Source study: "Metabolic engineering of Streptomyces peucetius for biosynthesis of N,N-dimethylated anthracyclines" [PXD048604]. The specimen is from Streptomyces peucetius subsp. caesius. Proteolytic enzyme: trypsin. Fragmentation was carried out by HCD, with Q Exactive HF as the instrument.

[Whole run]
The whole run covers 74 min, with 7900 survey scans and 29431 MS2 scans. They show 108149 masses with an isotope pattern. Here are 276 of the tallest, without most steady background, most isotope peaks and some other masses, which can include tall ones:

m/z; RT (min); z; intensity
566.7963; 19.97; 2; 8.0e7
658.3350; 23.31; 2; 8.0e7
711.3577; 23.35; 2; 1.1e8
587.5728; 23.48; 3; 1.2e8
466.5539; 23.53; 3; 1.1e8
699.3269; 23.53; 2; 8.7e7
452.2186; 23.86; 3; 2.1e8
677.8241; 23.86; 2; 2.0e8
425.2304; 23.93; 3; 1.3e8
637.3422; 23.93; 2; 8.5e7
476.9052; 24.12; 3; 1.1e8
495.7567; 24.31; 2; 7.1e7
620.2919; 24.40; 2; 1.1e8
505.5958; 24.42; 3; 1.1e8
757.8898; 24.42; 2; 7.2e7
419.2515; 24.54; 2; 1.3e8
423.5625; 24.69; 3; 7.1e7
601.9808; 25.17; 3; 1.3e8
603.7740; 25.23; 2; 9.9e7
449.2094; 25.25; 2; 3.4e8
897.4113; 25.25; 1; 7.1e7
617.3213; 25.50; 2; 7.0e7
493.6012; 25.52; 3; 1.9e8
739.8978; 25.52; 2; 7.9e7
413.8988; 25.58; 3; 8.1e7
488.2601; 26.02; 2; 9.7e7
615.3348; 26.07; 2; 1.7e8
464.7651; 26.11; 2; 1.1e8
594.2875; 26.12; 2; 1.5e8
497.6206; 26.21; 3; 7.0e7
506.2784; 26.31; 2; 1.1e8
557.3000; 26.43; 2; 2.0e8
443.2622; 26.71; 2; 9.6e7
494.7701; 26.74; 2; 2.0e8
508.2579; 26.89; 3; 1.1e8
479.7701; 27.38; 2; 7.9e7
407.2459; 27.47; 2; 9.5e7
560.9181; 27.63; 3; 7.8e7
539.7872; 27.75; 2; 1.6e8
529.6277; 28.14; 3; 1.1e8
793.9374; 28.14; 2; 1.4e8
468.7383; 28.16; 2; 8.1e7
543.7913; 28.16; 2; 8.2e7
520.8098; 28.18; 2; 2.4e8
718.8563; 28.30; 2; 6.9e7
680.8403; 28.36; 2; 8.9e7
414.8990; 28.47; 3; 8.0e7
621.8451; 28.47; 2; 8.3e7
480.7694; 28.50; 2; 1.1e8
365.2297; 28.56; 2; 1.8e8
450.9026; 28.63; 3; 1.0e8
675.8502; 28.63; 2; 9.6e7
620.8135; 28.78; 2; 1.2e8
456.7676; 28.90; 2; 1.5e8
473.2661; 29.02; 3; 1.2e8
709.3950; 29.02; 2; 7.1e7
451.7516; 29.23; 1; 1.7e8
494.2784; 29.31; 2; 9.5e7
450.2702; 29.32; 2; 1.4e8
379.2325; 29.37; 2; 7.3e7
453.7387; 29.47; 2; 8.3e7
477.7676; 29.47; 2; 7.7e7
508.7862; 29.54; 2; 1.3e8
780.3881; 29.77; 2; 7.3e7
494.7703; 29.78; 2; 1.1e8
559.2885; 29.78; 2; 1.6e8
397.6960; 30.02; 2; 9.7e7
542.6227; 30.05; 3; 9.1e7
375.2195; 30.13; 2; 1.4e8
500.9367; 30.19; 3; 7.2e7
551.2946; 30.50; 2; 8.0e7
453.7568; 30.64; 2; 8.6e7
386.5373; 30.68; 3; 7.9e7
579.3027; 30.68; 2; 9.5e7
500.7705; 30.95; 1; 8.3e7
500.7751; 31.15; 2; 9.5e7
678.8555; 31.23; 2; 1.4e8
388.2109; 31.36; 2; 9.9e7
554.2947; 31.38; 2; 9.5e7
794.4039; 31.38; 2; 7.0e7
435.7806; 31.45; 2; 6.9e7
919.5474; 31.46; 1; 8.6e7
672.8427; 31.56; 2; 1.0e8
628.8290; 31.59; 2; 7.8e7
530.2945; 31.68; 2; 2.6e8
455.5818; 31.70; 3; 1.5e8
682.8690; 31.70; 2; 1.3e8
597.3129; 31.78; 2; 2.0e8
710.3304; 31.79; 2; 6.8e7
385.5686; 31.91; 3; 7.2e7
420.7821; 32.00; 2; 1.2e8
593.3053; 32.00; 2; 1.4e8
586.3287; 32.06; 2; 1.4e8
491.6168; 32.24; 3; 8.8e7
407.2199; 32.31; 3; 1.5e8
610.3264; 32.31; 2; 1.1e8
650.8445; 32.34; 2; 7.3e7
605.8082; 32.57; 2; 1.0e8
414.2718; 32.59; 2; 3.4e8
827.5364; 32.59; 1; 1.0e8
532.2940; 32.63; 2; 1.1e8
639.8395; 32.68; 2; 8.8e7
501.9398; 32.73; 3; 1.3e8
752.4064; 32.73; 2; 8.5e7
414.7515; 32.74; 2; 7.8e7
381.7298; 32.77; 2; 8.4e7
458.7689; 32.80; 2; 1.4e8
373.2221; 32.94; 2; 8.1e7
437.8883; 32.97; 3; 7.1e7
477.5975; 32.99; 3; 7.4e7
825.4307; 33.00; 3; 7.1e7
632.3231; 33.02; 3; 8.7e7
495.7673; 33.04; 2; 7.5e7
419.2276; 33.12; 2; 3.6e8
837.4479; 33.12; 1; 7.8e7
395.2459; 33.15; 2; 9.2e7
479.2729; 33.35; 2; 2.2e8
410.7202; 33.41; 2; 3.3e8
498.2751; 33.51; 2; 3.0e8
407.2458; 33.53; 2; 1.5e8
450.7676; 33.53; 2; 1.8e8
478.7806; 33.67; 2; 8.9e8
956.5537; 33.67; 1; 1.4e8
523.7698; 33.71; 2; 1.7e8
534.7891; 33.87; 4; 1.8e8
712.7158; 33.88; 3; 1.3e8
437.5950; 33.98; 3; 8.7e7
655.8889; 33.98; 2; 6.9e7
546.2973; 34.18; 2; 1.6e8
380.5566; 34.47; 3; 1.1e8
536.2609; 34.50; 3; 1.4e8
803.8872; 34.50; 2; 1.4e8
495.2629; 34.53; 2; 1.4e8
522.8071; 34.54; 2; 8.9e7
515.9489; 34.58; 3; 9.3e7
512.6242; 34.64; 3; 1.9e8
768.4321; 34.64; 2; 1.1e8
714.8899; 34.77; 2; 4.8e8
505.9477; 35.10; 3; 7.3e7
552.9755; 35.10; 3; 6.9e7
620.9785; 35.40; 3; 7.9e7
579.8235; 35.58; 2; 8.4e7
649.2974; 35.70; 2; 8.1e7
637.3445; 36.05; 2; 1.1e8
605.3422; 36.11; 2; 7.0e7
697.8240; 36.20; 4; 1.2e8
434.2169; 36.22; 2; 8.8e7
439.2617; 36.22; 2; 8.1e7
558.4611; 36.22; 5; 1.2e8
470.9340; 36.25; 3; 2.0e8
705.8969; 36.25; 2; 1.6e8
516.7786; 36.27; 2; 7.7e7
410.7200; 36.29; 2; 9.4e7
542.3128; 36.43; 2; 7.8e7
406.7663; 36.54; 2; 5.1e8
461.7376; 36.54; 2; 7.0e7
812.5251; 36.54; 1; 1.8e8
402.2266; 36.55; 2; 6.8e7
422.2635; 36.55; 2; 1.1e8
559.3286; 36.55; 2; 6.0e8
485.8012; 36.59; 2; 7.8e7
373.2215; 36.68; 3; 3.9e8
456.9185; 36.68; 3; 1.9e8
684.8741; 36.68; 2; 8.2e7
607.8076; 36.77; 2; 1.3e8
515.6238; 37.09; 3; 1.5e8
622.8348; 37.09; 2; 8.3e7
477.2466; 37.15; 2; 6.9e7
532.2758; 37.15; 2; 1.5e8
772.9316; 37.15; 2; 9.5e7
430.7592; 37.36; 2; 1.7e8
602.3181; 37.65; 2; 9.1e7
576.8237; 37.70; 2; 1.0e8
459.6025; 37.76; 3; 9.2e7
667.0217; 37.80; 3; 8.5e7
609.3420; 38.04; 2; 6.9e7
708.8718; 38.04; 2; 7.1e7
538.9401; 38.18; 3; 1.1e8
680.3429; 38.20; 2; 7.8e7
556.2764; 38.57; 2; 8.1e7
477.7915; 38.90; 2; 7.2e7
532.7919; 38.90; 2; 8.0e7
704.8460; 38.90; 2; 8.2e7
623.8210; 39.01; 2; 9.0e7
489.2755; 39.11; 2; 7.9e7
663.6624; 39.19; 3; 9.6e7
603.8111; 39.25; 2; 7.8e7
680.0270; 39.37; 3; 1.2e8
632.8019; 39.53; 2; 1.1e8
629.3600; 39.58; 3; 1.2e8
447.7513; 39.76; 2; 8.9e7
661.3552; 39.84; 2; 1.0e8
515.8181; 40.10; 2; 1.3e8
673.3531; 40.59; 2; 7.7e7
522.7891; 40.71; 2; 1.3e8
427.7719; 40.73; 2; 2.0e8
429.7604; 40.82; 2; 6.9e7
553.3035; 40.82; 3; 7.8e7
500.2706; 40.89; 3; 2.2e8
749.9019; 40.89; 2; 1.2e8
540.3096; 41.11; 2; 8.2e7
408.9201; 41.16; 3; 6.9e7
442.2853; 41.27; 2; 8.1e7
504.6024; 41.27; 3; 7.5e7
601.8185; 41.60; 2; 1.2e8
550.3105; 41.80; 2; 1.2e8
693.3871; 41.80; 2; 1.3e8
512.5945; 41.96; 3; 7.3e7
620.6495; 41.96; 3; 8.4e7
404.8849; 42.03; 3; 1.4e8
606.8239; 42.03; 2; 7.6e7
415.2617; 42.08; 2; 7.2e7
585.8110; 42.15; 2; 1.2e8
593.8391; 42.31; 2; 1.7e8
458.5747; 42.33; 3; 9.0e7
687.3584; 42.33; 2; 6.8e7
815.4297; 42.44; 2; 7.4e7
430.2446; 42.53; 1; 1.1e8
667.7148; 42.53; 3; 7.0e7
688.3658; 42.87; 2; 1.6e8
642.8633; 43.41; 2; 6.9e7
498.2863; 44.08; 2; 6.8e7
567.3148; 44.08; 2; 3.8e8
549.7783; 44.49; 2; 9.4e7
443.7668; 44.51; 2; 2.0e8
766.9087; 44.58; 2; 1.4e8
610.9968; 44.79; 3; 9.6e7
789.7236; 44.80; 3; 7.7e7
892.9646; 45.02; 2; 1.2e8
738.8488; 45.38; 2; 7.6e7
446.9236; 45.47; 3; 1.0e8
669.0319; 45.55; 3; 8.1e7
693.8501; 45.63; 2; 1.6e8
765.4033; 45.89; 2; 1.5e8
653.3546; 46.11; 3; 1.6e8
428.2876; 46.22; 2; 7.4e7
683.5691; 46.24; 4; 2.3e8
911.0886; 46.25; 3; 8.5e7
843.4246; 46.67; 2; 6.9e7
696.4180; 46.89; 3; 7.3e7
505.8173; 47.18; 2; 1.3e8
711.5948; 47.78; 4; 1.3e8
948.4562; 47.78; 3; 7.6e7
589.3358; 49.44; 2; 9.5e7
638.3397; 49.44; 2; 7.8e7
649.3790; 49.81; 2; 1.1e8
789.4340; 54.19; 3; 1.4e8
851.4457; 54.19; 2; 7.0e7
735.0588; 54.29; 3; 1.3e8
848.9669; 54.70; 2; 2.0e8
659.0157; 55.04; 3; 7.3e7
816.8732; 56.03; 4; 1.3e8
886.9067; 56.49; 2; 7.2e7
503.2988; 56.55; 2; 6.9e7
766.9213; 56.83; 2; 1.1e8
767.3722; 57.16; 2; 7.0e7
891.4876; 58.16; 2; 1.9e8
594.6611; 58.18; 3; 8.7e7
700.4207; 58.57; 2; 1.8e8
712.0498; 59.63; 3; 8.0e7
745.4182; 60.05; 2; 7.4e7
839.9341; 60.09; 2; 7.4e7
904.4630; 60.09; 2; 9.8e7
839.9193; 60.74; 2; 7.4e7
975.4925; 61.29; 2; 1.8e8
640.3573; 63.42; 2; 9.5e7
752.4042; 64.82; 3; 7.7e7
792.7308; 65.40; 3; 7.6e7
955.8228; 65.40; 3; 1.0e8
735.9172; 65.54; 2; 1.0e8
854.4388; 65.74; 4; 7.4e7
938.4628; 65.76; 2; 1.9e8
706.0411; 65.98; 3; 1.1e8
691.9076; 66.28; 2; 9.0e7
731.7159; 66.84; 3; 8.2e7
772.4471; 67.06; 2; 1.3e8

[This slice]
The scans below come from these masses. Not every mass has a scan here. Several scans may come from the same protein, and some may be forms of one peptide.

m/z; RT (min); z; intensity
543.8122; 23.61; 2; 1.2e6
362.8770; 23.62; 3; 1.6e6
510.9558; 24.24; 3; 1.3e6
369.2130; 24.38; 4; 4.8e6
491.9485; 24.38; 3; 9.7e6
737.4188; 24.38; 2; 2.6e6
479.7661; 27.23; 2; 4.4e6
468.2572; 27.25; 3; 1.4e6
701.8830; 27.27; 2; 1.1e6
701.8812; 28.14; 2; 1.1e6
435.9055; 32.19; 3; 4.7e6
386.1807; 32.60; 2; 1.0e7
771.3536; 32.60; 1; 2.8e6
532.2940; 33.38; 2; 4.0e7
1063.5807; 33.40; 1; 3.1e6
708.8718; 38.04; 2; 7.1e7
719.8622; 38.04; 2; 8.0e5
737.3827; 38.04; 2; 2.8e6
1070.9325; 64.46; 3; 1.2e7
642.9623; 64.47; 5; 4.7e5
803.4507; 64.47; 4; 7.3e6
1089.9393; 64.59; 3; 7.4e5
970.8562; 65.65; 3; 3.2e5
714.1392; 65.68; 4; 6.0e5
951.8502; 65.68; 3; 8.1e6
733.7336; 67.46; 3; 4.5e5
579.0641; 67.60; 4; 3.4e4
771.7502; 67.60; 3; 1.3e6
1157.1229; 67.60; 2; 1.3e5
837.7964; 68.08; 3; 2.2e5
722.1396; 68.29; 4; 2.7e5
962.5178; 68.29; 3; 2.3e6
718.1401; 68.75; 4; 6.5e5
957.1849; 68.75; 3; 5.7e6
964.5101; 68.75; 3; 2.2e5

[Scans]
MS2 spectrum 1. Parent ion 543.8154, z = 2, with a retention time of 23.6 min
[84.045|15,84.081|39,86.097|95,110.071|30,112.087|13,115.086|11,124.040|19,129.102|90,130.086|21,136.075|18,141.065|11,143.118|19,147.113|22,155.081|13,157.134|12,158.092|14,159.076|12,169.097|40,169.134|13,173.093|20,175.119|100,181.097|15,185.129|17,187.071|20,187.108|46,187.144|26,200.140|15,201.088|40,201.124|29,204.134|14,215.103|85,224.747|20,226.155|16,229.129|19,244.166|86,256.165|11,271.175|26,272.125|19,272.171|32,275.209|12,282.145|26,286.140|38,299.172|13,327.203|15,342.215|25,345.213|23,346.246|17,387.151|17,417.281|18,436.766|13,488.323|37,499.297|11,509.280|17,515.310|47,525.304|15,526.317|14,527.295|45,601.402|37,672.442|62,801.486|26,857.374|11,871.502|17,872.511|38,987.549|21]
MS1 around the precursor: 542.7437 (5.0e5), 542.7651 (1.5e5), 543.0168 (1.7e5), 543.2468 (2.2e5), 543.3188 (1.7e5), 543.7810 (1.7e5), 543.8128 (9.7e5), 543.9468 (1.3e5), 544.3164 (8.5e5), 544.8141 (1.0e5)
Putative peptide: VDAEAIAAAKK (99%)
From: D-3-phosphoglycerate dehydrogenase (serA, A0ABY6IC59)
Labelled peaks: 147.113 = y1, 275.209 = y2, 346.246 = y3, 417.281 = y4, 488.323 = y5, 601.402 = y6, 672.442 = y7, 801.486 = y8, 872.511 = y9, 436.766 = y9++, 987.549 = y10, 215.103 = b2, 286.140 = b3, 129.102 = y1-H2O, 130.086 = y1-NH3, 187.108 = a2, 256.165 = internal AIA, 271.175 = internal AAK, 272.125 = internal AEA, 327.203 = internal AIAA, 342.215 = internal AAAK, 387.151 = internal DAEA, 84.045 = imm. E-H2O, 84.081 = imm. K-NH3, 86.097 = imm. L/I

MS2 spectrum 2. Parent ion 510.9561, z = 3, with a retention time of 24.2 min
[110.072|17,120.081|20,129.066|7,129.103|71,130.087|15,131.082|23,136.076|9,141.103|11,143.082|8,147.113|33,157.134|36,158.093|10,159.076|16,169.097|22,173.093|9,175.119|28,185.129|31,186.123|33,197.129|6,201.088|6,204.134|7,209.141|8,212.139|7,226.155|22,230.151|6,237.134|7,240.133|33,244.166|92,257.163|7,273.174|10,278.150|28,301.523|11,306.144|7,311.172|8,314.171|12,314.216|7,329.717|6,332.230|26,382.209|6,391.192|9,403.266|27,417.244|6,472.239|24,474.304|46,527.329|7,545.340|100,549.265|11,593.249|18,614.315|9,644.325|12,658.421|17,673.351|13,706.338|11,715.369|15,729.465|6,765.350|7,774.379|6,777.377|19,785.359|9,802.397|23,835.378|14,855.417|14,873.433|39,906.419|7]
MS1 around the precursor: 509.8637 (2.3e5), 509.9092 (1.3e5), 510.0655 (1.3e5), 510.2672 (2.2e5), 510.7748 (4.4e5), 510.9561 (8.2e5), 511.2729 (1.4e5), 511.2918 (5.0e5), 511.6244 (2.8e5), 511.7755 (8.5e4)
Putative peptide: SATKVDAEAIAAAK[Carbamidomethyl]K (75%); else anything else (25%)
From: D-3-phosphoglycerate dehydrogenase (serA, A0ABY6IC59), if the peptide is right
Labelled peaks: 147.113 = y1, 332.230 = y2, 403.266 = y3, 474.304 = y4, 545.340 = y5, 273.174 = y5++, 658.421 = y6, 329.717 = y6++, 729.465 = y7, 159.076 = b2, 673.351 = b7, 802.397 = b8, 873.433 = b9, 129.103 = y1-H2O, 130.087 = y1-NH3, 785.359 = b8-NH3, 855.417 = b9-H2O, 131.082 = a2, 314.171 = internal EAI

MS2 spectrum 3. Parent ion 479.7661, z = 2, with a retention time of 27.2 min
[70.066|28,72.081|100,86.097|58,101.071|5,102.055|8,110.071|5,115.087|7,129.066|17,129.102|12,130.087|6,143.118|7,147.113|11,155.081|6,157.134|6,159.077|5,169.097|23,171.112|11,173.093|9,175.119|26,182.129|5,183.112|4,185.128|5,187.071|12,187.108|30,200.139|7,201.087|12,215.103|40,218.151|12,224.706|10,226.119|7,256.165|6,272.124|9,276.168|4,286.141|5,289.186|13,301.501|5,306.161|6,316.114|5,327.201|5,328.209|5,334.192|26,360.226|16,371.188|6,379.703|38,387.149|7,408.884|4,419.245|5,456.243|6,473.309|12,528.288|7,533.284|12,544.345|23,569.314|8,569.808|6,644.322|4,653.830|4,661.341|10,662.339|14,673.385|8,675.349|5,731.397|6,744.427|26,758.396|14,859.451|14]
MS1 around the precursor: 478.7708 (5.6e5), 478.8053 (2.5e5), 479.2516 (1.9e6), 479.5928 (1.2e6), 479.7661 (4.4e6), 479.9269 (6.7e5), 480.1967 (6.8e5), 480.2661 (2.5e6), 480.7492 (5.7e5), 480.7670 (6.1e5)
Against scan 1, this peptide measures about 128.10 Da lighter. Recurring here: that scan's b2, b3 and y1. Moved by the same mass: scan 1's y3 to 218.151 (y2 here), y4 to 289.186 (y3 here), y5 to 360.226 (y4 here), y6 to 473.309 (y5 here), y7 to 544.345 (y6 here).
Putative peptide: VDAEAIAAAK (99%)
From: D-3-phosphoglycerate dehydrogenase (serA, A0ABY6IC59)
Labelled peaks: 147.113 = y1, 218.151 = y2, 289.186 = y3, 360.226 = y4, 473.309 = y5, 544.345 = y6, 673.385 = y7, 744.427 = y8, 859.451 = y9, 215.103 = b2, 286.141 = b3, 129.102 = y1-H2O, 130.087 = y1-NH3, 200.139 = y2-H2O, 187.108 = a2, 157.134 = internal AI-CO, 159.077 = internal DA-CO, 173.093 = internal AE-CO, 185.128 = internal AI, 187.071 = internal DA, 201.087 = internal AE, 256.165 = internal AIA, 272.124 = internal AEA, 316.114 = internal DAE, 327.201 = internal AIAA, 387.149 = internal DAEA, 72.081 = imm. V, 86.097 = imm. L/I, 102.055 = imm. E
Probable second peptide in the scan: AGAPQNLMR, charge 2, m/z 479.25; its peaks: 129.066 = b2, 175.119 = y1, 306.161 = y2, 419.245 = y3, 533.284 = y4, 661.341 = y5, 758.396 = y6

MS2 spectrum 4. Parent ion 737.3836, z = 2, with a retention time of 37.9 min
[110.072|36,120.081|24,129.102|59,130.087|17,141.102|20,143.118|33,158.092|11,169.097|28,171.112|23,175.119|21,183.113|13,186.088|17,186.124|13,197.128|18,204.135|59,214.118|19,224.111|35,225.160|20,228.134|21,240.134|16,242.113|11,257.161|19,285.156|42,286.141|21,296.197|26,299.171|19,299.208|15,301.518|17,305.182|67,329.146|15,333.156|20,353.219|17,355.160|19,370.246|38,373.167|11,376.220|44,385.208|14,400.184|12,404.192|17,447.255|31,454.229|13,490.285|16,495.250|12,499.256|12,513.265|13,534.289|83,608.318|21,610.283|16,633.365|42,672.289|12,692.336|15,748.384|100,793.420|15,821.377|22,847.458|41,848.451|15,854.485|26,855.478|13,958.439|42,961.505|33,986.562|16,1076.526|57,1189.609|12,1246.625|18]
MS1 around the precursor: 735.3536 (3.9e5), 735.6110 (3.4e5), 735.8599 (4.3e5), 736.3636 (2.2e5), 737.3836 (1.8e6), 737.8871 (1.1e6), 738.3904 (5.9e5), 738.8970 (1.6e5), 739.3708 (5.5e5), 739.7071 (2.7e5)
Putative peptide: none found

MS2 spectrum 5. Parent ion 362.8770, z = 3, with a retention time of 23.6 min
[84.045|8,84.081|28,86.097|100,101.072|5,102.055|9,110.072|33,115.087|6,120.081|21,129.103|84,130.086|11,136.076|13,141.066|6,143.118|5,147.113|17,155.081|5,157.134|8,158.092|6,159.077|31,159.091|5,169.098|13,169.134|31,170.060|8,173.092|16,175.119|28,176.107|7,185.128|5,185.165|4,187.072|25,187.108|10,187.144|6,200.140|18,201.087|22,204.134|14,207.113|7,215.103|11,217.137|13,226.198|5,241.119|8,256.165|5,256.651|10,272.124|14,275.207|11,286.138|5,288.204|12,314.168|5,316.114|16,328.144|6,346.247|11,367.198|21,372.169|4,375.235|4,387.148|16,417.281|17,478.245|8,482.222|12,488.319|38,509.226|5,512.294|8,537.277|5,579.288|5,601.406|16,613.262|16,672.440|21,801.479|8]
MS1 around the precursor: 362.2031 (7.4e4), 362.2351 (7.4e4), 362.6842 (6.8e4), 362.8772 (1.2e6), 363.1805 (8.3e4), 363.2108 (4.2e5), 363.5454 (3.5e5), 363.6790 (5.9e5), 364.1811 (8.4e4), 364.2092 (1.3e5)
Same neutral mass as scan 1, in a different charge state and at about the same time. Shared peaks include scan 1's y1, y2, y3, y4, y5, y6, y7 and y8.
Putative peptide: VDAEAIAAAKK (99%)
From: D-3-phosphoglycerate dehydrogenase (serA, A0ABY6IC59)
Labelled peaks: 147.113 = y1, 275.207 = y2, 346.247 = y3, 417.281 = y4, 488.319 = y5, 601.406 = y6, 672.440 = y7, 801.479 = y8, 215.103 = b2, 286.138 = b3, 129.103 = y1-H2O, 130.086 = y1-NH3, 187.108 = a2, 256.165 = internal AIA, 272.124 = internal AEA, 314.168 = internal EAI, 316.114 = internal DAE, 387.148 = internal DAEA, 84.045 = imm. E-H2O, 84.081 = imm. K-NH3, 86.097 = imm. L/I, 102.055 = imm. E

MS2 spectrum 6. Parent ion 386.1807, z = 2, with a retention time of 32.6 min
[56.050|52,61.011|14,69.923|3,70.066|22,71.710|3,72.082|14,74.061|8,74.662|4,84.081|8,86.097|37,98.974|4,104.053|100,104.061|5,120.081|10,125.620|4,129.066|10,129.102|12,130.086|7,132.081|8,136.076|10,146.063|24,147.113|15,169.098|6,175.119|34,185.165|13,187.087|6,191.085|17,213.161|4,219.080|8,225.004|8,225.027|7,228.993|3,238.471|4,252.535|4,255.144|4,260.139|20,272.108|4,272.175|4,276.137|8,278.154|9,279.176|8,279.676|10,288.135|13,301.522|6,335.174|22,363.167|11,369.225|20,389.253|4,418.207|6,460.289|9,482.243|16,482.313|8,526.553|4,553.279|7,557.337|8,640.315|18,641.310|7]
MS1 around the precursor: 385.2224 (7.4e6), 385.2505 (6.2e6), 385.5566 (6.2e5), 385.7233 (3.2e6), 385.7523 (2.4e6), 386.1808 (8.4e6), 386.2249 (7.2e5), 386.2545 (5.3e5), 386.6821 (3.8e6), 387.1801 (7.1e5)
Putative peptide: MSAFGMK (99%)
From: D-3-phosphoglycerate dehydrogenase (serA, A0ABY6IC59)
Labelled peaks: 147.113 = y1, 278.154 = y2, 335.174 = y3, 482.243 = y4, 553.279 = y5, 640.315 = y6, 219.080 = b2, 129.102 = y1-H2O, 130.086 = y1-NH3, 272.108 = b3-H2O, 191.085 = a2, 363.167 = internal SAFG, 84.081 = imm. K-NH3, 104.053 = imm. M, 120.081 = imm. F

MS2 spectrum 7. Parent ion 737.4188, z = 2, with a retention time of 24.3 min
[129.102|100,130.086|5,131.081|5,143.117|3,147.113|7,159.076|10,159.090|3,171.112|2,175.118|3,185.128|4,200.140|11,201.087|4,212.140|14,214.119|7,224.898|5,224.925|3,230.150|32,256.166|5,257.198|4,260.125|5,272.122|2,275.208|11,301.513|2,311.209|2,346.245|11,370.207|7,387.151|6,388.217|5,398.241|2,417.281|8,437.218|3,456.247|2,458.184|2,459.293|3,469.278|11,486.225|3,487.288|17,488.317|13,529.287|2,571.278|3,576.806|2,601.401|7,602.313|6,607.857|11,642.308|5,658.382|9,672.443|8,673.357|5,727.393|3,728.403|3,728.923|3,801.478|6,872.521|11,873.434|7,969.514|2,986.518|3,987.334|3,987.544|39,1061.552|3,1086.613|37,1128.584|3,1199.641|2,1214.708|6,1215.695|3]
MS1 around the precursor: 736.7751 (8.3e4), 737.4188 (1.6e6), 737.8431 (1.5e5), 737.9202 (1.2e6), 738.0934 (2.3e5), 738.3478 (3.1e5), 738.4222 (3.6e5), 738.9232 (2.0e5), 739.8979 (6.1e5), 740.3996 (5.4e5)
Against scan 1, the neutral mass is about 387.21 Da heavier. Recurring here: scan 1's y3, y4, y5, y6, y7, y8, y9 and y10. Shifted by that mass: scan 1's b2 to 602.313 (b6 here), b3 to 673.357 (b7 here).
Putative peptide: SATKVDAEAIAAAKK (99%)
From: D-3-phosphoglycerate dehydrogenase (serA, A0ABY6IC59)
Labelled peaks: 147.113 = y1, 275.208 = y2, 346.245 = y3, 417.281 = y4, 488.317 = y5, 601.401 = y6, 672.443 = y7, 801.478 = y8, 872.521 = y9, 987.544 = y10, 1086.613 = y11, 1214.708 = y12, 607.857 = y12++, 658.382 = y13++, 159.076 = b2, 260.125 = b3, 388.217 = b4, 487.288 = b5, 602.313 = b6, 673.357 = b7, 873.434 = b9, 437.218 = b9++, 986.518 = b10, 529.287 = b11++, 1128.584 = b12, 1199.641 = b13, 129.102 = y1-H2O, 130.086 = y1-NH3, 257.198 = y2-H2O, 370.207 = b4-H2O, 469.278 = b5-H2O, 131.081 = a2, 459.293 = a5, 728.403 = parent-H2O++, 185.128 = internal AI, 200.140 = internal AK, 201.087 = internal AE, 212.140 = internal TK-H2O, 214.119 = internal AAA, 230.150 = internal TK, 256.166 = internal AIA, 272.122 = internal AEA, 387.151 = internal DAEA

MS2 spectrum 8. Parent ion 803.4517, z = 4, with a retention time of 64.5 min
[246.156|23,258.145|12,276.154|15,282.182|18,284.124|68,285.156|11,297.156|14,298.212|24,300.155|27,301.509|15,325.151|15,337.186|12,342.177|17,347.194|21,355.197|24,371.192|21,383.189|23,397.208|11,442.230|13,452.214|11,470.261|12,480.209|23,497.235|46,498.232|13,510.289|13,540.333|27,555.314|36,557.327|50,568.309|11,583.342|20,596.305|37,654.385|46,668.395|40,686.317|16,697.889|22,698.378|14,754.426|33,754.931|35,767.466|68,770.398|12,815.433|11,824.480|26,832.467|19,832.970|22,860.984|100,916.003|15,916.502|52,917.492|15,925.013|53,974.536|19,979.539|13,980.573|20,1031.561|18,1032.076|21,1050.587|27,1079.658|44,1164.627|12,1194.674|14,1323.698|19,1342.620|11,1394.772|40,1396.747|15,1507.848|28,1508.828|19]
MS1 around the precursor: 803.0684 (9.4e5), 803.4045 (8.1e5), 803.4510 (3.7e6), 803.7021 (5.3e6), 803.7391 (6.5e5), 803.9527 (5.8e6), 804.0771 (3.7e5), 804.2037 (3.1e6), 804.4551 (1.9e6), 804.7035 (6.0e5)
Putative peptide: LALAGELVPDAVNVQGGVIAEDVRPGLPLAEK (99%)
From: D-3-phosphoglycerate dehydrogenase (serA, A0ABY6IC59)
Labelled peaks: 276.154 = y2, 347.194 = y3, 557.327 = y5, 824.480 = y8, 980.573 = y9, 1079.658 = y10, 540.333 = y10++, 1194.674 = y11, 1394.772 = y13, 697.889 = y13++, 1507.848 = y14, 754.426 = y14++, 832.467 = y16++, 860.984 = y17++, 925.013 = y18++, 974.536 = y19++, 1031.561 = y20++, 815.433 = y24+++, 298.212 = b3, 555.314 = b6, 668.395 = b7, 767.466 = b8, 979.539 = b10, 1050.587 = b11, 258.145 = y2-H2O, 916.003 = y18-H2O++, 916.502 = y18-NH3++, 282.182 = internal PLA, 284.124 = internal PDA, 285.156 = internal AVN, 300.155 = internal GEL, 342.177 = internal NVQ, 371.192 = internal LAGE, 383.189 = internal VPDA, 497.235 = internal PDAVN, 596.305 = internal PDAVNV, 754.931 = y14++ isotope, 832.970 = y16++ isotope

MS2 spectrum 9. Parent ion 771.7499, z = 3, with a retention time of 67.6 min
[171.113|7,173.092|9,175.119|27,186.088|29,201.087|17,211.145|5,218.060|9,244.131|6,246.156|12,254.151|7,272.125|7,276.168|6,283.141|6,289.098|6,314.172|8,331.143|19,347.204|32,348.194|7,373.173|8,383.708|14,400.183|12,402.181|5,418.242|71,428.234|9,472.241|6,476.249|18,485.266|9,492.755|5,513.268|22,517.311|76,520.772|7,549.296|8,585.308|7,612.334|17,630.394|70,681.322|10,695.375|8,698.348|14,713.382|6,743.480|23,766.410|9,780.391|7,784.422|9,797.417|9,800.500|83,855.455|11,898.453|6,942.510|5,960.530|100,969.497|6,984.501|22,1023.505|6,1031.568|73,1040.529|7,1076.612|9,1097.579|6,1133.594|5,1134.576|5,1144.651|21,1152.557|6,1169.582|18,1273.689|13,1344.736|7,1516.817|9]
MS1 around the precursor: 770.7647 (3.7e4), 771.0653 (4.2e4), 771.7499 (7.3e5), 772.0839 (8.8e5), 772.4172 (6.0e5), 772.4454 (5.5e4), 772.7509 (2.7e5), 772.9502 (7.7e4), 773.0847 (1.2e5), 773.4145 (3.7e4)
Putative peptide: NAPTSNIVTAAELAC[Carbamidomethyl]GLLVATAR (99%)
From: D-3-phosphoglycerate dehydrogenase (serA, A0ABY6IC59)
Labelled peaks: 175.119 = y1, 246.156 = y2, 347.204 = y3, 418.242 = y4, 517.311 = y5, 630.394 = y6, 743.480 = y7, 800.500 = y8, 960.530 = y9, 1031.568 = y10, 1144.651 = y11, 1273.689 = y12, 1344.736 = y13, 1516.817 = y15, 186.088 = b2, 283.141 = b3, 698.348 = b7, 797.417 = b8, 969.497 = b10, 1169.582 = b12, 681.322 = b7-NH3, 780.391 = b8-NH3, 1023.505 = b11-NH3, 1152.557 = b12-NH3, 171.113 = internal GL, 173.092 = internal TA, 201.087 = internal AE, 218.060 = internal C[Carbamidomethyl]G, 244.131 = internal TAA, 272.125 = internal AAE, 289.098 = internal AC[Carbamidomethyl]G, 314.172 = internal AEL, 331.143 = internal C[Carbamidomethyl]GL, 373.173 = internal TAAE, 400.183 = internal PTSN, 402.181 = internal LAC[Carbamidomethyl]G, 513.268 = internal PTSNI, 612.334 = internal PTSNIV

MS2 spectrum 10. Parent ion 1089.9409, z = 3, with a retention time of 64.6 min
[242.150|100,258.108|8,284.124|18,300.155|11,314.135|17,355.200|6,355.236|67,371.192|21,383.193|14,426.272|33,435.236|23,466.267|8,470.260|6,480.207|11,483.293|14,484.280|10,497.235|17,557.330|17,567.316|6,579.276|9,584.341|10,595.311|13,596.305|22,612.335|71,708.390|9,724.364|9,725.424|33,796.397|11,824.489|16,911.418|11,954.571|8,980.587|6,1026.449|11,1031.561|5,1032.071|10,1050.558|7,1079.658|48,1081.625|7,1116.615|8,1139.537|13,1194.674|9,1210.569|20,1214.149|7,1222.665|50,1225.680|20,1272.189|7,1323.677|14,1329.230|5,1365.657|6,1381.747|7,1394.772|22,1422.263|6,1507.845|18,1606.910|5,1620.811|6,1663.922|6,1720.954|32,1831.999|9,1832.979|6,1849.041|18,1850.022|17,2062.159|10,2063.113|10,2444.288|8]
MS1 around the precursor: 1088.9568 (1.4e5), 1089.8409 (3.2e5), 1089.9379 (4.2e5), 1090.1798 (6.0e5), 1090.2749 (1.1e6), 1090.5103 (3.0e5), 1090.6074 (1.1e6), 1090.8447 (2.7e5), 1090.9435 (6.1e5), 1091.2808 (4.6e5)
Compared with scan 8, the neutral mass is about 57.02 Da heavier. The peaks in common include scan 8's y5, y9, y10, y11, y13, y14 and y20++. Moved by the same mass: scan 8's b3 to 355.236, b6 to 612.335, b7 to 725.424, b8 to 824.489.
Putative peptide: [Carbamidomethyl]-LALAGELVPDAVNVQGGVIAEDVRPGLPLAEK (75%); else anything else (25%)
From: D-3-phosphoglycerate dehydrogenase (serA, A0ABY6IC59), if the peptide is right
Labelled peaks: 557.330 = y5, 980.587 = y9, 1079.658 = y10, 1194.674 = y11, 1394.772 = y13, 1507.845 = y14, 1606.910 = y15, 1663.922 = y16, 1720.954 = y17, 1849.041 = y18, 2062.159 = y20, 1031.561 = y20++, 1116.615 = y22++, 1272.189 = y25++, 242.150 = b2, 355.236 = b3, 426.272 = b4, 483.293 = b5, 612.335 = b6, 725.424 = b7, 824.489 = b8, 2444.288 = b24, 1222.665 = b24++, 1831.999 = y18-NH3, 1214.149 = b24-NH3++, 584.341 = a6, 258.108 = internal AGE, 284.124 = internal PDA, 300.155 = internal GEL, 371.192 = internal LAGE, 383.193 = internal VPDA, 497.235 = internal PDAVN, 596.305 = internal PDAVNV, 1032.071 = y20++ isotope

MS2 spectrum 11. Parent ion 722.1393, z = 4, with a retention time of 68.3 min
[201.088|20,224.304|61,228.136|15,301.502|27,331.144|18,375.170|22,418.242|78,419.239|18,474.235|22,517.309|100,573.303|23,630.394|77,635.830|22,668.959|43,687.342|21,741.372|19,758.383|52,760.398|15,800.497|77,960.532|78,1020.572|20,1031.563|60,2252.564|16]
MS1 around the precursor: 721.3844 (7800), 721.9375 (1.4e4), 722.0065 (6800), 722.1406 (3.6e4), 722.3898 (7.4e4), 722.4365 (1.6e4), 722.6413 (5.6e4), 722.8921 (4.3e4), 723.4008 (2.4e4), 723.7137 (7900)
Compared with scan 9, the neutral mass is about 572.30 Da heavier. The peaks in common include scan 9's y4, y5, y6, y8, y9 and y10. Shifted by that mass: scan 9's b2 to 758.383 (b8 here).
Putative peptide: AGVM[Oxidation]VVNAPTSNIVTAAELAC[Carbamidomethyl]GLLVATAR (90%)
From: D-3-phosphoglycerate dehydrogenase (serA, A0ABY6IC59)
Labelled peaks: 418.242 = y4, 517.309 = y5, 630.394 = y6, 800.497 = y8, 960.532 = y9, 1031.563 = y10, 228.136 = b3, 375.170 = b4, 474.235 = b5, 573.303 = b6, 687.342 = b7, 758.383 = b8, 741.372 = b8-NH3, 201.088 = internal AE, 331.144 = internal C[Carbamidomethyl]GL

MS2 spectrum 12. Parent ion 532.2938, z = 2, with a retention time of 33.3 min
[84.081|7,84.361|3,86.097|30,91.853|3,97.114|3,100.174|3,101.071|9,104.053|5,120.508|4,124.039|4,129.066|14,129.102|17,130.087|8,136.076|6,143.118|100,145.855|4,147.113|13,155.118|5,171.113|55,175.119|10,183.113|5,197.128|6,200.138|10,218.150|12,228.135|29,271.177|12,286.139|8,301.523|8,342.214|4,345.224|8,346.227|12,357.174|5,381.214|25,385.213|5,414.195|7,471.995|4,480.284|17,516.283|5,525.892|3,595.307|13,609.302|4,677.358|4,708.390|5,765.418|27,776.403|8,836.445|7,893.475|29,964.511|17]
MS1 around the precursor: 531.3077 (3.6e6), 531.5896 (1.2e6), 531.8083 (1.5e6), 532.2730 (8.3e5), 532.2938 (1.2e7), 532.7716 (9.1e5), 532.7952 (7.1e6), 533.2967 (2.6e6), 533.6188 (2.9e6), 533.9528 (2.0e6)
Putative peptide: VAGAGLDVYAK (99%)
From: D-3-phosphoglycerate dehydrogenase (serA, A0ABY6IC59)
Labelled peaks: 147.113 = y1, 218.150 = y2, 381.214 = y3, 480.284 = y4, 595.307 = y5, 708.390 = y6, 765.418 = y7, 836.445 = y8, 893.475 = y9, 964.511 = y10, 171.113 = b2, 228.135 = b3, 129.102 = y1-H2O, 130.087 = y1-NH3, 143.118 = a2, 200.138 = a3, 101.071 = internal AG-CO, 129.066 = internal AG, 286.139 = internal GLD, 84.081 = imm. K-NH3, 86.097 = imm. L/I, 136.076 = imm. Y

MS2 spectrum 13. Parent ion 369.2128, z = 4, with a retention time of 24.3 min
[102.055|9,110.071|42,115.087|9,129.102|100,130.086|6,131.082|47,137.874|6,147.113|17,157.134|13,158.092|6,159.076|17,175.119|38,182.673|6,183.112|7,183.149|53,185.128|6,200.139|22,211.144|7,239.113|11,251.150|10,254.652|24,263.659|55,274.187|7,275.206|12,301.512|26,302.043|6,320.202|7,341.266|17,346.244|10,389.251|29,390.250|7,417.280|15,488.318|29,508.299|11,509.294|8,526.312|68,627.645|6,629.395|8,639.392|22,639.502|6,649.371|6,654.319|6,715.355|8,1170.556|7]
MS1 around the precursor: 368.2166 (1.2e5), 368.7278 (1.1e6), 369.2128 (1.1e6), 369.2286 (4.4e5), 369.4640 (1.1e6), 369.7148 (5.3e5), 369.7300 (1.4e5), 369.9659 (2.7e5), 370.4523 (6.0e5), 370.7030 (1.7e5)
Same neutral mass as scan 7, at another charge and at about the same time. The peaks in common include scan 7's b2, y1, y2, y3, y4 and y5.
Putative peptide: SATKVDAEAIAAAKK (90%)
From: D-3-phosphoglycerate dehydrogenase (serA, A0ABY6IC59)
Labelled peaks: 147.113 = y1, 275.206 = y2, 346.244 = y3, 417.280 = y4, 488.318 = y5, 159.076 = b2, 129.102 = y1-H2O, 130.086 = y1-NH3, 649.371 = y13-H2O++, 131.082 = a2, 102.055 = imm. E

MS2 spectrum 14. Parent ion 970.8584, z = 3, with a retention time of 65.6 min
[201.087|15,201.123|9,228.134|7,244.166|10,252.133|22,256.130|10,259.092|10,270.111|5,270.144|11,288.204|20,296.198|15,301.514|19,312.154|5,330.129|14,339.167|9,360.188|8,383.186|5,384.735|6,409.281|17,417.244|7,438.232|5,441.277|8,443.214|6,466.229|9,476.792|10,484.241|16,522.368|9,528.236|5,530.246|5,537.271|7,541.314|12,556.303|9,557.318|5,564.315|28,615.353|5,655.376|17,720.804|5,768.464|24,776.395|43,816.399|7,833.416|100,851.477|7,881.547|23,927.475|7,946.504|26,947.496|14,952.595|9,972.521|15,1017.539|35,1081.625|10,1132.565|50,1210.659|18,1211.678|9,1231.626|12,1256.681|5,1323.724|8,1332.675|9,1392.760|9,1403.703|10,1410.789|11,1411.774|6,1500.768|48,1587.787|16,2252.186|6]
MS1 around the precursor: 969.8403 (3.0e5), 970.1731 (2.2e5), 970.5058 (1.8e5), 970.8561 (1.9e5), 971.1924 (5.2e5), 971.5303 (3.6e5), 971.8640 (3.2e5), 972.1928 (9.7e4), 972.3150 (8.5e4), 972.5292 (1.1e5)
Putative peptide: SSK[Carbamidomethyl]PVVLIAEELSPATVDALGPDFEIR (40%); else [Carbamidomethyl]-SSKPVVLIAEELSPATVDALGPDFEIR (30%); else anything else (30%)
The doubt is over which residue is modified.
From: D-3-phosphoglycerate dehydrogenase (serA, A0ABY6IC59), if the peptide is right
Labelled peaks (best match): 288.204 = y2, 417.244 = y3, 564.315 = y4, 776.395 = y6, 833.416 = y7, 946.504 = y8, 1017.539 = y9, 1132.565 = y10, 1231.626 = y11, 1332.675 = y12, 1403.703 = y13, 1500.768 = y14, 1587.787 = y15, 360.188 = b3, 556.303 = b5, 655.376 = b6, 768.464 = b7, 384.735 = b7++, 881.547 = b8, 441.277 = b8++, 952.595 = b9, 476.792 = b9++, 1081.625 = b10, 541.314 = b10++, 1210.659 = b11, 1410.789 = b13, 947.496 = b18++, 816.399 = y7-NH3, 270.144 = b5-NH3++, 1392.760 = b13-H2O, 201.087 = internal AE, 201.123 = internal LS, 256.130 = internal SPA, 259.092 = internal EE, 296.198 = internal PVV, 330.129 = internal AEE, 409.281 = internal PVVL, 443.214 = internal IAEE, 484.241 = internal PATVD, 522.368 = internal PVVLI

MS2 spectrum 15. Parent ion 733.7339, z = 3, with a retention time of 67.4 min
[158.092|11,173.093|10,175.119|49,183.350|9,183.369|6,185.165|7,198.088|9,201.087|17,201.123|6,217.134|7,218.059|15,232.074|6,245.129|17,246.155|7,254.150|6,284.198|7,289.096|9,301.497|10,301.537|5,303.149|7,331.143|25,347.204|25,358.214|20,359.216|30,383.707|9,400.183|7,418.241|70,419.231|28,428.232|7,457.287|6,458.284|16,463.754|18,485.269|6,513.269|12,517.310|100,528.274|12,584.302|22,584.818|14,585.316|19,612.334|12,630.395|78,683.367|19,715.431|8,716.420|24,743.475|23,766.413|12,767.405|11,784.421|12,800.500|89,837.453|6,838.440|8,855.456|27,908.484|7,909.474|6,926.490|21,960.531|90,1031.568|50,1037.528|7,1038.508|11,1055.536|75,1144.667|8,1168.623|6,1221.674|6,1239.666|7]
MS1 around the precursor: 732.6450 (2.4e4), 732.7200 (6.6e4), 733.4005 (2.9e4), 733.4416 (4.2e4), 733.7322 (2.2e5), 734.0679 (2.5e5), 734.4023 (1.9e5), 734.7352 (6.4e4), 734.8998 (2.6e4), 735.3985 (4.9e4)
Relative to scan 9, the neutral mass is about 114.05 Da lighter. Shared peaks include scan 9's y3, y4, y5, y6, y7, y8, y9 and y10. Moved by the same mass: that scan's b7 to 584.302 (b6 here), b8 to 683.367 (b7 here), b10 to 855.456 (b9 here), b12 to 1055.536 (b11 here).
Putative peptide: APTSNIVTAAELAC[Carbamidomethyl]GLLVATAR (95%); else PATSNIVTAAELAC[Carbamidomethyl]GLLVATAR (5%)
The peaks leave doubt about the order of one residue pair.
From: D-3-phosphoglycerate dehydrogenase (serA, A0ABY6IC59)
Labelled peaks (best match): 175.119 = y1, 246.155 = y2, 347.204 = y3, 418.241 = y4, 517.310 = y5, 630.395 = y6, 743.475 = y7, 800.500 = y8, 960.531 = y9, 1031.568 = y10, 584.302 = b6, 683.367 = b7, 784.421 = b8, 855.456 = b9, 926.490 = b10, 1055.536 = b11, 1168.623 = b12, 1239.666 = b13, 158.092 = y1-NH3, 766.413 = b8-H2O, 837.453 = b9-H2O, 908.484 = b10-H2O, 909.474 = b10-NH3, 1037.528 = b11-H2O, 1038.508 = b11-NH3, 173.093 = internal TA, 201.087 = internal AE, 201.123 = internal VT, 218.059 = internal C[Carbamidomethyl]G, 232.074 = internal AC[Carbamidomethyl], 284.198 = internal GLL, 289.096 = internal AC[Carbamidomethyl]G, 331.143 = internal C[Carbamidomethyl]GL, 400.183 = internal PTSN, 513.269 = internal PTSNI, 612.334 = internal PTSNIV

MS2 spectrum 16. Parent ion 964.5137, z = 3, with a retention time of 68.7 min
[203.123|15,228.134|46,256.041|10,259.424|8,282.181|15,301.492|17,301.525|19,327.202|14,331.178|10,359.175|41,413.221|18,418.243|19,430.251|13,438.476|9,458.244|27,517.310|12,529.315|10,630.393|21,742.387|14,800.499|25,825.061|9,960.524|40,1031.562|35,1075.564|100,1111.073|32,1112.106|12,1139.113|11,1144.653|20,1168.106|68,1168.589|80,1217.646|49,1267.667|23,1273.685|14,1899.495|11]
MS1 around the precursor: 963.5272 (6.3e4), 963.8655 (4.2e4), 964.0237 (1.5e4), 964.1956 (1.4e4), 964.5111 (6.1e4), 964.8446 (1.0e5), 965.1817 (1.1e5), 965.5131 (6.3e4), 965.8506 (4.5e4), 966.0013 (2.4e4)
Putative peptide: AGVMVVNAPTSNIVTAAELAC[Carbamidomethyl]GLLVATAR + a sodium ion in place of a proton (+21.982 Da) (site open) (40%); else anything else (60%)
From: D-3-phosphoglycerate dehydrogenase (serA, A0ABY6IC59), if the peptide is right
Labelled peaks: 418.243 = y4, 517.310 = y5, 630.393 = y6, 800.499 = y8, 960.524 = y9, 1031.562 = y10, 1144.653 = y11, 1075.564 = y21++, 1111.073 = y22++, 1168.106 = y23++, 1217.646 = y24++, 228.134 = b3, 359.175 = b4, 458.244 = b5, 742.387 = b8, 331.178 = a4, 430.251 = a5, 327.202 = internal NIV

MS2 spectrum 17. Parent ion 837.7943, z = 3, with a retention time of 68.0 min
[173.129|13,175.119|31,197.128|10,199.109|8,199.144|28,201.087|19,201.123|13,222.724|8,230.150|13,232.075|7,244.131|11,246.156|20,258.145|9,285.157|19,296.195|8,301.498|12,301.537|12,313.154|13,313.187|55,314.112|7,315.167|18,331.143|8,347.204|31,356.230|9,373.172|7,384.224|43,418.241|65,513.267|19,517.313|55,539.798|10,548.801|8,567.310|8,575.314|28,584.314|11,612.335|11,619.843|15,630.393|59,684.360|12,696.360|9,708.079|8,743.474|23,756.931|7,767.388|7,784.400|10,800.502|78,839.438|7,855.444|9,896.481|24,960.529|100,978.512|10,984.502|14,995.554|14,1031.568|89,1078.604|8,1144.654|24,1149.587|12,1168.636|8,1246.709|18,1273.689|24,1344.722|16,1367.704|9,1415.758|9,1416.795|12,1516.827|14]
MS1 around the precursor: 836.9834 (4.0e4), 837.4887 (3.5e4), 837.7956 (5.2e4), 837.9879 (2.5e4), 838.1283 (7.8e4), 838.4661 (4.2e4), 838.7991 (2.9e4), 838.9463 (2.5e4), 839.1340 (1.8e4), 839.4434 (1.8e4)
Relative to scan 9, the neutral mass is about 198.13 Da heavier. The peaks in common include that scan's y7, y8, y9, y10, y11, y12, y13 and y15. Moved by the same mass: scan 9's b2 to 384.224 (b4 here), b7 to 896.481 (b9 here), b8 to 995.554 (b10 here), b12 to 1367.704 (b14 here).
Putative peptide: VVNAPTSNIVTAAELAC[Carbamidomethyl]GLLVATAR (99%)
From: D-3-phosphoglycerate dehydrogenase (serA, A0ABY6IC59)
Labelled peaks: 175.119 = y1, 246.156 = y2, 347.204 = y3, 418.241 = y4, 517.313 = y5, 630.393 = y6, 743.474 = y7, 800.502 = y8, 960.529 = y9, 1031.568 = y10, 1144.654 = y11, 1273.689 = y12, 1344.722 = y13, 1415.758 = y14, 1516.827 = y15, 199.144 = b2, 313.187 = b3, 384.224 = b4, 896.481 = b9, 995.554 = b10, 1367.704 = b14, 978.512 = b10-NH3, 1078.604 = b11-H2O, 356.230 = a4, 173.129 = internal VT-CO, 199.109 = internal PT, 201.087 = internal AE, 201.123 = internal VT, 232.075 = internal AC[Carbamidomethyl], 244.131 = internal TAA, 285.157 = internal VNA, 315.167 = internal SNI, 331.143 = internal C[Carbamidomethyl]GL, 373.172 = internal TAAE, 513.267 = internal PTSNI, 612.335 = internal PTSNIV

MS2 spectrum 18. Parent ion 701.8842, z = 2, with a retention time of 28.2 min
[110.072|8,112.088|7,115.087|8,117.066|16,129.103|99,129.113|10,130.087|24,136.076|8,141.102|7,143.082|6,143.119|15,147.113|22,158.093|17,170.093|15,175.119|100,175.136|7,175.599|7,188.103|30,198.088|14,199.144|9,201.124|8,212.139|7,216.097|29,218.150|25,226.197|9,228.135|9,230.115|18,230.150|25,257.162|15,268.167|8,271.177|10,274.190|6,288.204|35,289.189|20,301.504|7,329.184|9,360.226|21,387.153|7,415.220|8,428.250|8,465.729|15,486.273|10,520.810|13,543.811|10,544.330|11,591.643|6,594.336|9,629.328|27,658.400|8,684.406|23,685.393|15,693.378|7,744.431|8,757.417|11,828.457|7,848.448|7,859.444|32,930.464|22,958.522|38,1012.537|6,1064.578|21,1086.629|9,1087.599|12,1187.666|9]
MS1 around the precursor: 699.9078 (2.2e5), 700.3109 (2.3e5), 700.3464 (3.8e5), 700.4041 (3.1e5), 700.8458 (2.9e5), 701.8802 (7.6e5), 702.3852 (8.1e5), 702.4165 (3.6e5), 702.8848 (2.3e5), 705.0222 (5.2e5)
Compared with scan 3, this peptide measures about 444.24 Da heavier. The peaks in common include that scan's y1, y2, y3, y4, y8 and y9.
Putative peptide: [Carbamidomethyl]-SATKVDAEAIAAAK (70%); else anything else (30%)
From: D-3-phosphoglycerate dehydrogenase (serA, A0ABY6IC59), if the peptide is right
Labelled peaks: 147.113 = y1, 218.150 = y2, 289.189 = y3, 360.226 = y4, 744.431 = y8, 859.444 = y9, 958.522 = y10, 1086.629 = y11, 543.811 = y11++, 1187.666 = y12, 594.336 = y12++, 216.097 = b2, 930.464 = b9, 465.729 = b9++, 129.103 = y1-H2O, 130.087 = y1-NH3, 201.124 = y2-NH3, 271.177 = y3-H2O, 198.088 = b2-H2O, 117.066 = a1, 188.103 = a2, 693.378 = parent-NH3++, 387.153 = internal DAEA

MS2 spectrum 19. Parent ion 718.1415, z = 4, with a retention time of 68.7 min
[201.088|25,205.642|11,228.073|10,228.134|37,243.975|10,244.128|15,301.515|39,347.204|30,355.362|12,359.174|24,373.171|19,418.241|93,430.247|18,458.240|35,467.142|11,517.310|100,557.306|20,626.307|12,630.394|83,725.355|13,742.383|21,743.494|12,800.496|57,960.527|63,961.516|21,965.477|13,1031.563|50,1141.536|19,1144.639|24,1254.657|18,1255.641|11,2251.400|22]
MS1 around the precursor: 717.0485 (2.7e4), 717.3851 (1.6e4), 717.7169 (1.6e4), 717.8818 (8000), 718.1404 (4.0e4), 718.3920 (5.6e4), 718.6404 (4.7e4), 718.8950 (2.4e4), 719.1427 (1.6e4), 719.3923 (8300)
Relative to scan 11, the neutral mass is about 15.99 Da lighter. Shared peaks include that scan's b3, y4, y5, y6, y8, y9 and y10. Moved by the same mass: scan 11's b4 to 359.174, b5 to 458.240, b6 to 557.306, b8 to 742.383.
Putative peptide: AGVMVVNAPTSNIVTAAELAC[Carbamidomethyl]GLLVATAR (99%)
From: D-3-phosphoglycerate dehydrogenase (serA, A0ABY6IC59)
Labelled peaks: 347.204 = y3, 418.241 = y4, 517.310 = y5, 630.394 = y6, 800.496 = y8, 960.527 = y9, 1031.563 = y10, 1144.639 = y11, 228.134 = b3, 359.174 = b4, 458.240 = b5, 557.306 = b6, 742.383 = b8, 1254.657 = b13, 725.355 = b8-NH3, 430.247 = a5, 201.088 = internal AE, 244.128 = internal TAA, 373.171 = internal TAAE

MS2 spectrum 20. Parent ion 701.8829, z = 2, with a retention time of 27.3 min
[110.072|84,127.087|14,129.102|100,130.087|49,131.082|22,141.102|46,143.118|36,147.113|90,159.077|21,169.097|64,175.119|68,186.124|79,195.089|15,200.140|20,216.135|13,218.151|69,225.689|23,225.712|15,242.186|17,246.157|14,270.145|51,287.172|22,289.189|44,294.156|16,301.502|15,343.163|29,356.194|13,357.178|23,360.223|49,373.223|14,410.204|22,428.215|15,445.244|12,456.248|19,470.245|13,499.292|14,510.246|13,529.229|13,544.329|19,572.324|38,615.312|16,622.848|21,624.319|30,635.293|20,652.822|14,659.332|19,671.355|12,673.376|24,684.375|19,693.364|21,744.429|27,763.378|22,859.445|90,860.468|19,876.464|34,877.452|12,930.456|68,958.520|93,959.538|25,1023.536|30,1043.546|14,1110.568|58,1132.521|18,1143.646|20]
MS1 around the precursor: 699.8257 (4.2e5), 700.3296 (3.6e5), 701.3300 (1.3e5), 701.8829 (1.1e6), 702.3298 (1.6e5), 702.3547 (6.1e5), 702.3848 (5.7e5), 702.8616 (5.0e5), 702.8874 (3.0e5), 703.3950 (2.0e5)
Relative to scan 7, this peptide measures about 71.07 Da lighter. Shared peaks include that scan's b2 and y1. Shifted by that mass, divided by the ion's charge: scan 7's y12 to 1143.646 (y11 here), y12++ to 572.324 (y11++ here), y13++ to 622.848 (y12++ here).
Putative peptide: SATK[Carbamidomethyl]VDAEAIAAAK (90%)
From: D-3-phosphoglycerate dehydrogenase (serA, A0ABY6IC59)
Labelled peaks: 147.113 = y1, 218.151 = y2, 289.189 = y3, 360.223 = y4, 673.376 = y7, 744.429 = y8, 859.445 = y9, 958.520 = y10, 1143.646 = y11, 572.324 = y11++, 622.848 = y12++, 159.077 = b2, 445.244 = b4, 659.332 = b6, 930.456 = b9, 1043.546 = b10, 129.102 = y1-H2O, 130.087 = y1-NH3, 200.140 = y2-H2O, 428.215 = b4-NH3, 357.178 = b7-NH3++, 131.082 = a2, 693.364 = parent-NH3++, 287.172 = internal TK[Carbamidomethyl]

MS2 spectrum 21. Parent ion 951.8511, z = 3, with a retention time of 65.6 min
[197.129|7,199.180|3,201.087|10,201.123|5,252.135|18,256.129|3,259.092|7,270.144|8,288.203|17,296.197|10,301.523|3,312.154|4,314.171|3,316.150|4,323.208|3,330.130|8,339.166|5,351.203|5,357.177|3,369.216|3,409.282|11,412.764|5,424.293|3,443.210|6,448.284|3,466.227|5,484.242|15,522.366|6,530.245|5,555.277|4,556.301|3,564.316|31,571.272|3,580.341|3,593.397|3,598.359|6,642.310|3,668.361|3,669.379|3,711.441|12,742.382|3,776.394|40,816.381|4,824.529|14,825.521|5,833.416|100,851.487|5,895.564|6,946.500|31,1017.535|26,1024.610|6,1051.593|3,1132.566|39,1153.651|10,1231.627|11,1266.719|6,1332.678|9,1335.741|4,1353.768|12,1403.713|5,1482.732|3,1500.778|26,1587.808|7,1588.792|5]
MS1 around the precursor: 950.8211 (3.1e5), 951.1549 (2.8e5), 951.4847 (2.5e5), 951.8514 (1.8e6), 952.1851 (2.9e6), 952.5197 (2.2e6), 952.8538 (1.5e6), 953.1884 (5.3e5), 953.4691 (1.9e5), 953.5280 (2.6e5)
Putative peptide: SSKPVVLIAEELSPATVDALGPDFEIR (99%)
From: D-3-phosphoglycerate dehydrogenase (serA, A0ABY6IC59)
Labelled peaks: 288.203 = y2, 564.316 = y4, 776.394 = y6, 833.416 = y7, 946.500 = y8, 1017.535 = y9, 1132.566 = y10, 1231.627 = y11, 1332.678 = y12, 1403.713 = y13, 1500.778 = y14, 1587.808 = y15, 598.359 = b6, 711.441 = b7, 824.529 = b8, 412.764 = b8++, 895.564 = b9, 448.284 = b9++, 1024.610 = b10, 1153.651 = b11, 1266.719 = b12, 1353.768 = b13, 816.381 = y7-NH3, 742.382 = y14-NH3++, 580.341 = b6-H2O, 1335.741 = b13-H2O, 197.129 = internal PV, 201.087 = internal AE, 201.123 = internal LS, 252.135 = internal PAT-H2O, 256.129 = internal SPA, 259.092 = internal EE, 270.144 = internal PAT, 296.197 = internal PVV, 314.171 = internal IAE, 316.150 = internal TVD, 330.130 = internal AEE, 357.177 = internal SPAT, 369.216 = internal LSPA, 409.282 = internal PVVL, 424.293 = internal KPVV, 484.242 = internal PATVD, 522.366 = internal PVVLI, 555.277 = internal PATVDA

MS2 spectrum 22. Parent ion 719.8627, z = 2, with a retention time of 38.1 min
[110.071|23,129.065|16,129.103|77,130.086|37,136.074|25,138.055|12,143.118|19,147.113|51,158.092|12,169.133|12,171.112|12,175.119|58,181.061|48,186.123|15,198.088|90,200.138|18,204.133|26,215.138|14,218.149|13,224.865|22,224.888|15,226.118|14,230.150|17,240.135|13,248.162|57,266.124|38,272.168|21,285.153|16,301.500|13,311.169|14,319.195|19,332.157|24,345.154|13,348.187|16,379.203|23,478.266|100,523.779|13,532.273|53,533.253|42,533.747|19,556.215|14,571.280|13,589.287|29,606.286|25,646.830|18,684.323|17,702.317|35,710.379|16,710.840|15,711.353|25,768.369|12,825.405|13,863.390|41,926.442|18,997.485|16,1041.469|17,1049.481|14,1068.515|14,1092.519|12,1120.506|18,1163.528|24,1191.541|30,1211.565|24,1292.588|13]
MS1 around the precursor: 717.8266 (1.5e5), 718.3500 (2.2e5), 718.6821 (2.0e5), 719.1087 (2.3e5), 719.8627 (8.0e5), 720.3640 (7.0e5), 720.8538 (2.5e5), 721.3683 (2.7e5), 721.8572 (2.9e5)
Putative peptide: AGVGLDNVDVSAATK and a sodium ion in place of a proton (+21.982 Da), position not fixed by the fragments (90%)
From: D-3-phosphoglycerate dehydrogenase (serA, A0ABY6IC59)
Labelled peaks: 147.113 = y1, 248.162 = y2, 319.195 = y3, 926.442 = y9, 1041.469 = y10, 1211.565 = y12, 606.286 = y12++, 684.323 = y14++, 129.065 = b2, 285.153 = b4, 863.390 = b9, 1049.481 = b11, 1120.506 = b12, 1191.541 = b13, 1292.588 = b14, 129.103 = y1-H2O, 130.086 = y1-NH3, 230.150 = y2-H2O, 646.830 = y13-H2O++, 200.138 = a3, 1092.519 = a12, 710.840 = parent-H2O++, 711.353 = parent-NH3++

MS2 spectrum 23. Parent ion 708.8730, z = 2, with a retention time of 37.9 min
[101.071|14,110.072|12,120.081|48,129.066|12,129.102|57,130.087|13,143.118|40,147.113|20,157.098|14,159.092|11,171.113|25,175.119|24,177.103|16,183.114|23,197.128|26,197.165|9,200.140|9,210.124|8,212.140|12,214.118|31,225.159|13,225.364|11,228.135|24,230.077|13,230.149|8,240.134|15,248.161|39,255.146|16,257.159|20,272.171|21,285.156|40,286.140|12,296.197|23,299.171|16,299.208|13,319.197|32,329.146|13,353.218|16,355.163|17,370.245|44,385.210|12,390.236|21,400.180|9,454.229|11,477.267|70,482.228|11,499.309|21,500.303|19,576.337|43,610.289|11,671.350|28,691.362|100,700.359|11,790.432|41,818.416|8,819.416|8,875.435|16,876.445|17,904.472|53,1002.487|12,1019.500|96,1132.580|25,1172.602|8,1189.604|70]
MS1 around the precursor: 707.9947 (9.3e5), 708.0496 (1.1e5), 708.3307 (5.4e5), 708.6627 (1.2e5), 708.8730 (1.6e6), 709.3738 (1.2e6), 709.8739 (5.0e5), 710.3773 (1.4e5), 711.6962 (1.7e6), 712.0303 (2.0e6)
Against scan 22, the neutral mass is about 21.98 Da lighter. Shared peaks include that scan's b2, b4, y1, y2 and y3. Shifted by that mass: that scan's y9 to 904.472, y10 to 1019.500, y12 to 1189.604.
Putative peptide: AGVGLDNVDVSAATK (99%)
From: D-3-phosphoglycerate dehydrogenase (serA, A0ABY6IC59)
Labelled peaks: 147.113 = y1, 248.161 = y2, 319.197 = y3, 390.236 = y4, 477.267 = y5, 576.337 = y6, 691.362 = y7, 790.432 = y8, 904.472 = y9, 1019.500 = y10, 1132.580 = y11, 1189.604 = y12, 129.066 = b2, 228.135 = b3, 285.156 = b4, 129.102 = y1-H2O, 130.087 = y1-NH3, 230.149 = y2-H2O, 210.124 = b3-H2O, 610.289 = b7-NH3, 101.071 = a2, 200.140 = a3, 257.159 = a4, 700.359 = parent-NH3++, 143.118 = internal GL-CO, 157.098 = internal GV, 171.113 = internal GL, 214.118 = internal NV, 230.077 = internal DN, 286.140 = internal GLD, 329.146 = internal DNV, 385.210 = internal VGLD, 400.180 = internal GLDN

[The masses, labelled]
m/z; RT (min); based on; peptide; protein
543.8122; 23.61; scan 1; VDAEAIAAAKK; serA
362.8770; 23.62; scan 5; VDAEAIAAAKK; serA
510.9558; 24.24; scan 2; SATKVDAEAIAAAK[Carbamidomethyl]K (uncertain); serA, if the peptide is right
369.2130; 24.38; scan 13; SATKVDAEAIAAAKK; serA
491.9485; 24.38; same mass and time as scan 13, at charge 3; SATKVDAEAIAAAKK; serA
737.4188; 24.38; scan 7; SATKVDAEAIAAAKK; serA
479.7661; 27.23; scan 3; VDAEAIAAAK; serA
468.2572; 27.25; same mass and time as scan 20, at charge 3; SATK[Carbamidomethyl]VDAEAIAAAK; serA
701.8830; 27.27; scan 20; SATK[Carbamidomethyl]VDAEAIAAAK; serA
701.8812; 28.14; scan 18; [Carbamidomethyl]-SATKVDAEAIAAAK (uncertain); serA, if the peptide is right
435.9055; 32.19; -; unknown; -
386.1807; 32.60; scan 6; MSAFGMK; serA
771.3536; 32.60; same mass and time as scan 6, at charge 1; MSAFGMK; serA
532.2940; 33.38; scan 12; VAGAGLDVYAK; serA
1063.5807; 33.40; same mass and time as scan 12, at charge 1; VAGAGLDVYAK; serA
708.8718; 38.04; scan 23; AGVGLDNVDVSAATK; serA
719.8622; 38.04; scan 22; AGVGLDNVDVSAATK with a sodium ion in place of a proton (+21.982 Da); the site is not settled; serA
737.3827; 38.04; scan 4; unknown; -
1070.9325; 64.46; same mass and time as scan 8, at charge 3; LALAGELVPDAVNVQGGVIAEDVRPGLPLAEK; serA
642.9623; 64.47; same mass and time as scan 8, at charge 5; LALAGELVPDAVNVQGGVIAEDVRPGLPLAEK; serA
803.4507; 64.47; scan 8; LALAGELVPDAVNVQGGVIAEDVRPGLPLAEK; serA
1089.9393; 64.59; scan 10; [Carbamidomethyl]-LALAGELVPDAVNVQGGVIAEDVRPGLPLAEK (uncertain); serA, if the peptide is right
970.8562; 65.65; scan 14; SSK[Carbamidomethyl]PVVLIAEELSPATVDALGPDFEIR (only a guess); serA, if the peptide is right
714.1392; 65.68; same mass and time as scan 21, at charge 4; SSKPVVLIAEELSPATVDALGPDFEIR; serA
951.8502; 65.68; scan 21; SSKPVVLIAEELSPATVDALGPDFEIR; serA
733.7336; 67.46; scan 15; APTSNIVTAAELAC[Carbamidomethyl]GLLVATAR; serA
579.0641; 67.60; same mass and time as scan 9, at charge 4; NAPTSNIVTAAELAC[Carbamidomethyl]GLLVATAR; serA
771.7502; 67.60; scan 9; NAPTSNIVTAAELAC[Carbamidomethyl]GLLVATAR; serA
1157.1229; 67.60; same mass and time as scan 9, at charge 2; NAPTSNIVTAAELAC[Carbamidomethyl]GLLVATAR; serA
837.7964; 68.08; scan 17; VVNAPTSNIVTAAELAC[Carbamidomethyl]GLLVATAR; serA
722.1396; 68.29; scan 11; AGVM[Oxidation]VVNAPTSNIVTAAELAC[Carbamidomethyl]GLLVATAR; serA
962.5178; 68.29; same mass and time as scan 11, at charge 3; AGVM[Oxidation]VVNAPTSNIVTAAELAC[Carbamidomethyl]GLLVATAR; serA
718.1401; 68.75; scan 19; AGVMVVNAPTSNIVTAAELAC[Carbamidomethyl]GLLVATAR; serA
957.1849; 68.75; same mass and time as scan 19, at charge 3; AGVMVVNAPTSNIVTAAELAC[Carbamidomethyl]GLLVATAR; serA
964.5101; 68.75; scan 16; AGVMVVNAPTSNIVTAAELAC[Carbamidomethyl]GLLVATAR + a sodium ion in place of a proton (+21.982 Da) (site open) (only a guess); serA, if the peptide is right

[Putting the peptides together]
- Scans 1, 3, 5, 6, 7, 8, 9, 11, 12, 13, 15, 17, 19, 20, 21, 22 and 23: 13 peptides of D-3-phosphoglycerate dehydrogenase (serA, A0ABY6IC59). These scans cover residues 2-28, 52-66, 73-116, 161-167, 251-261 and 302-333 of its 530 residues. Scans 2, 10, 14, 16 and 18 may belong here too.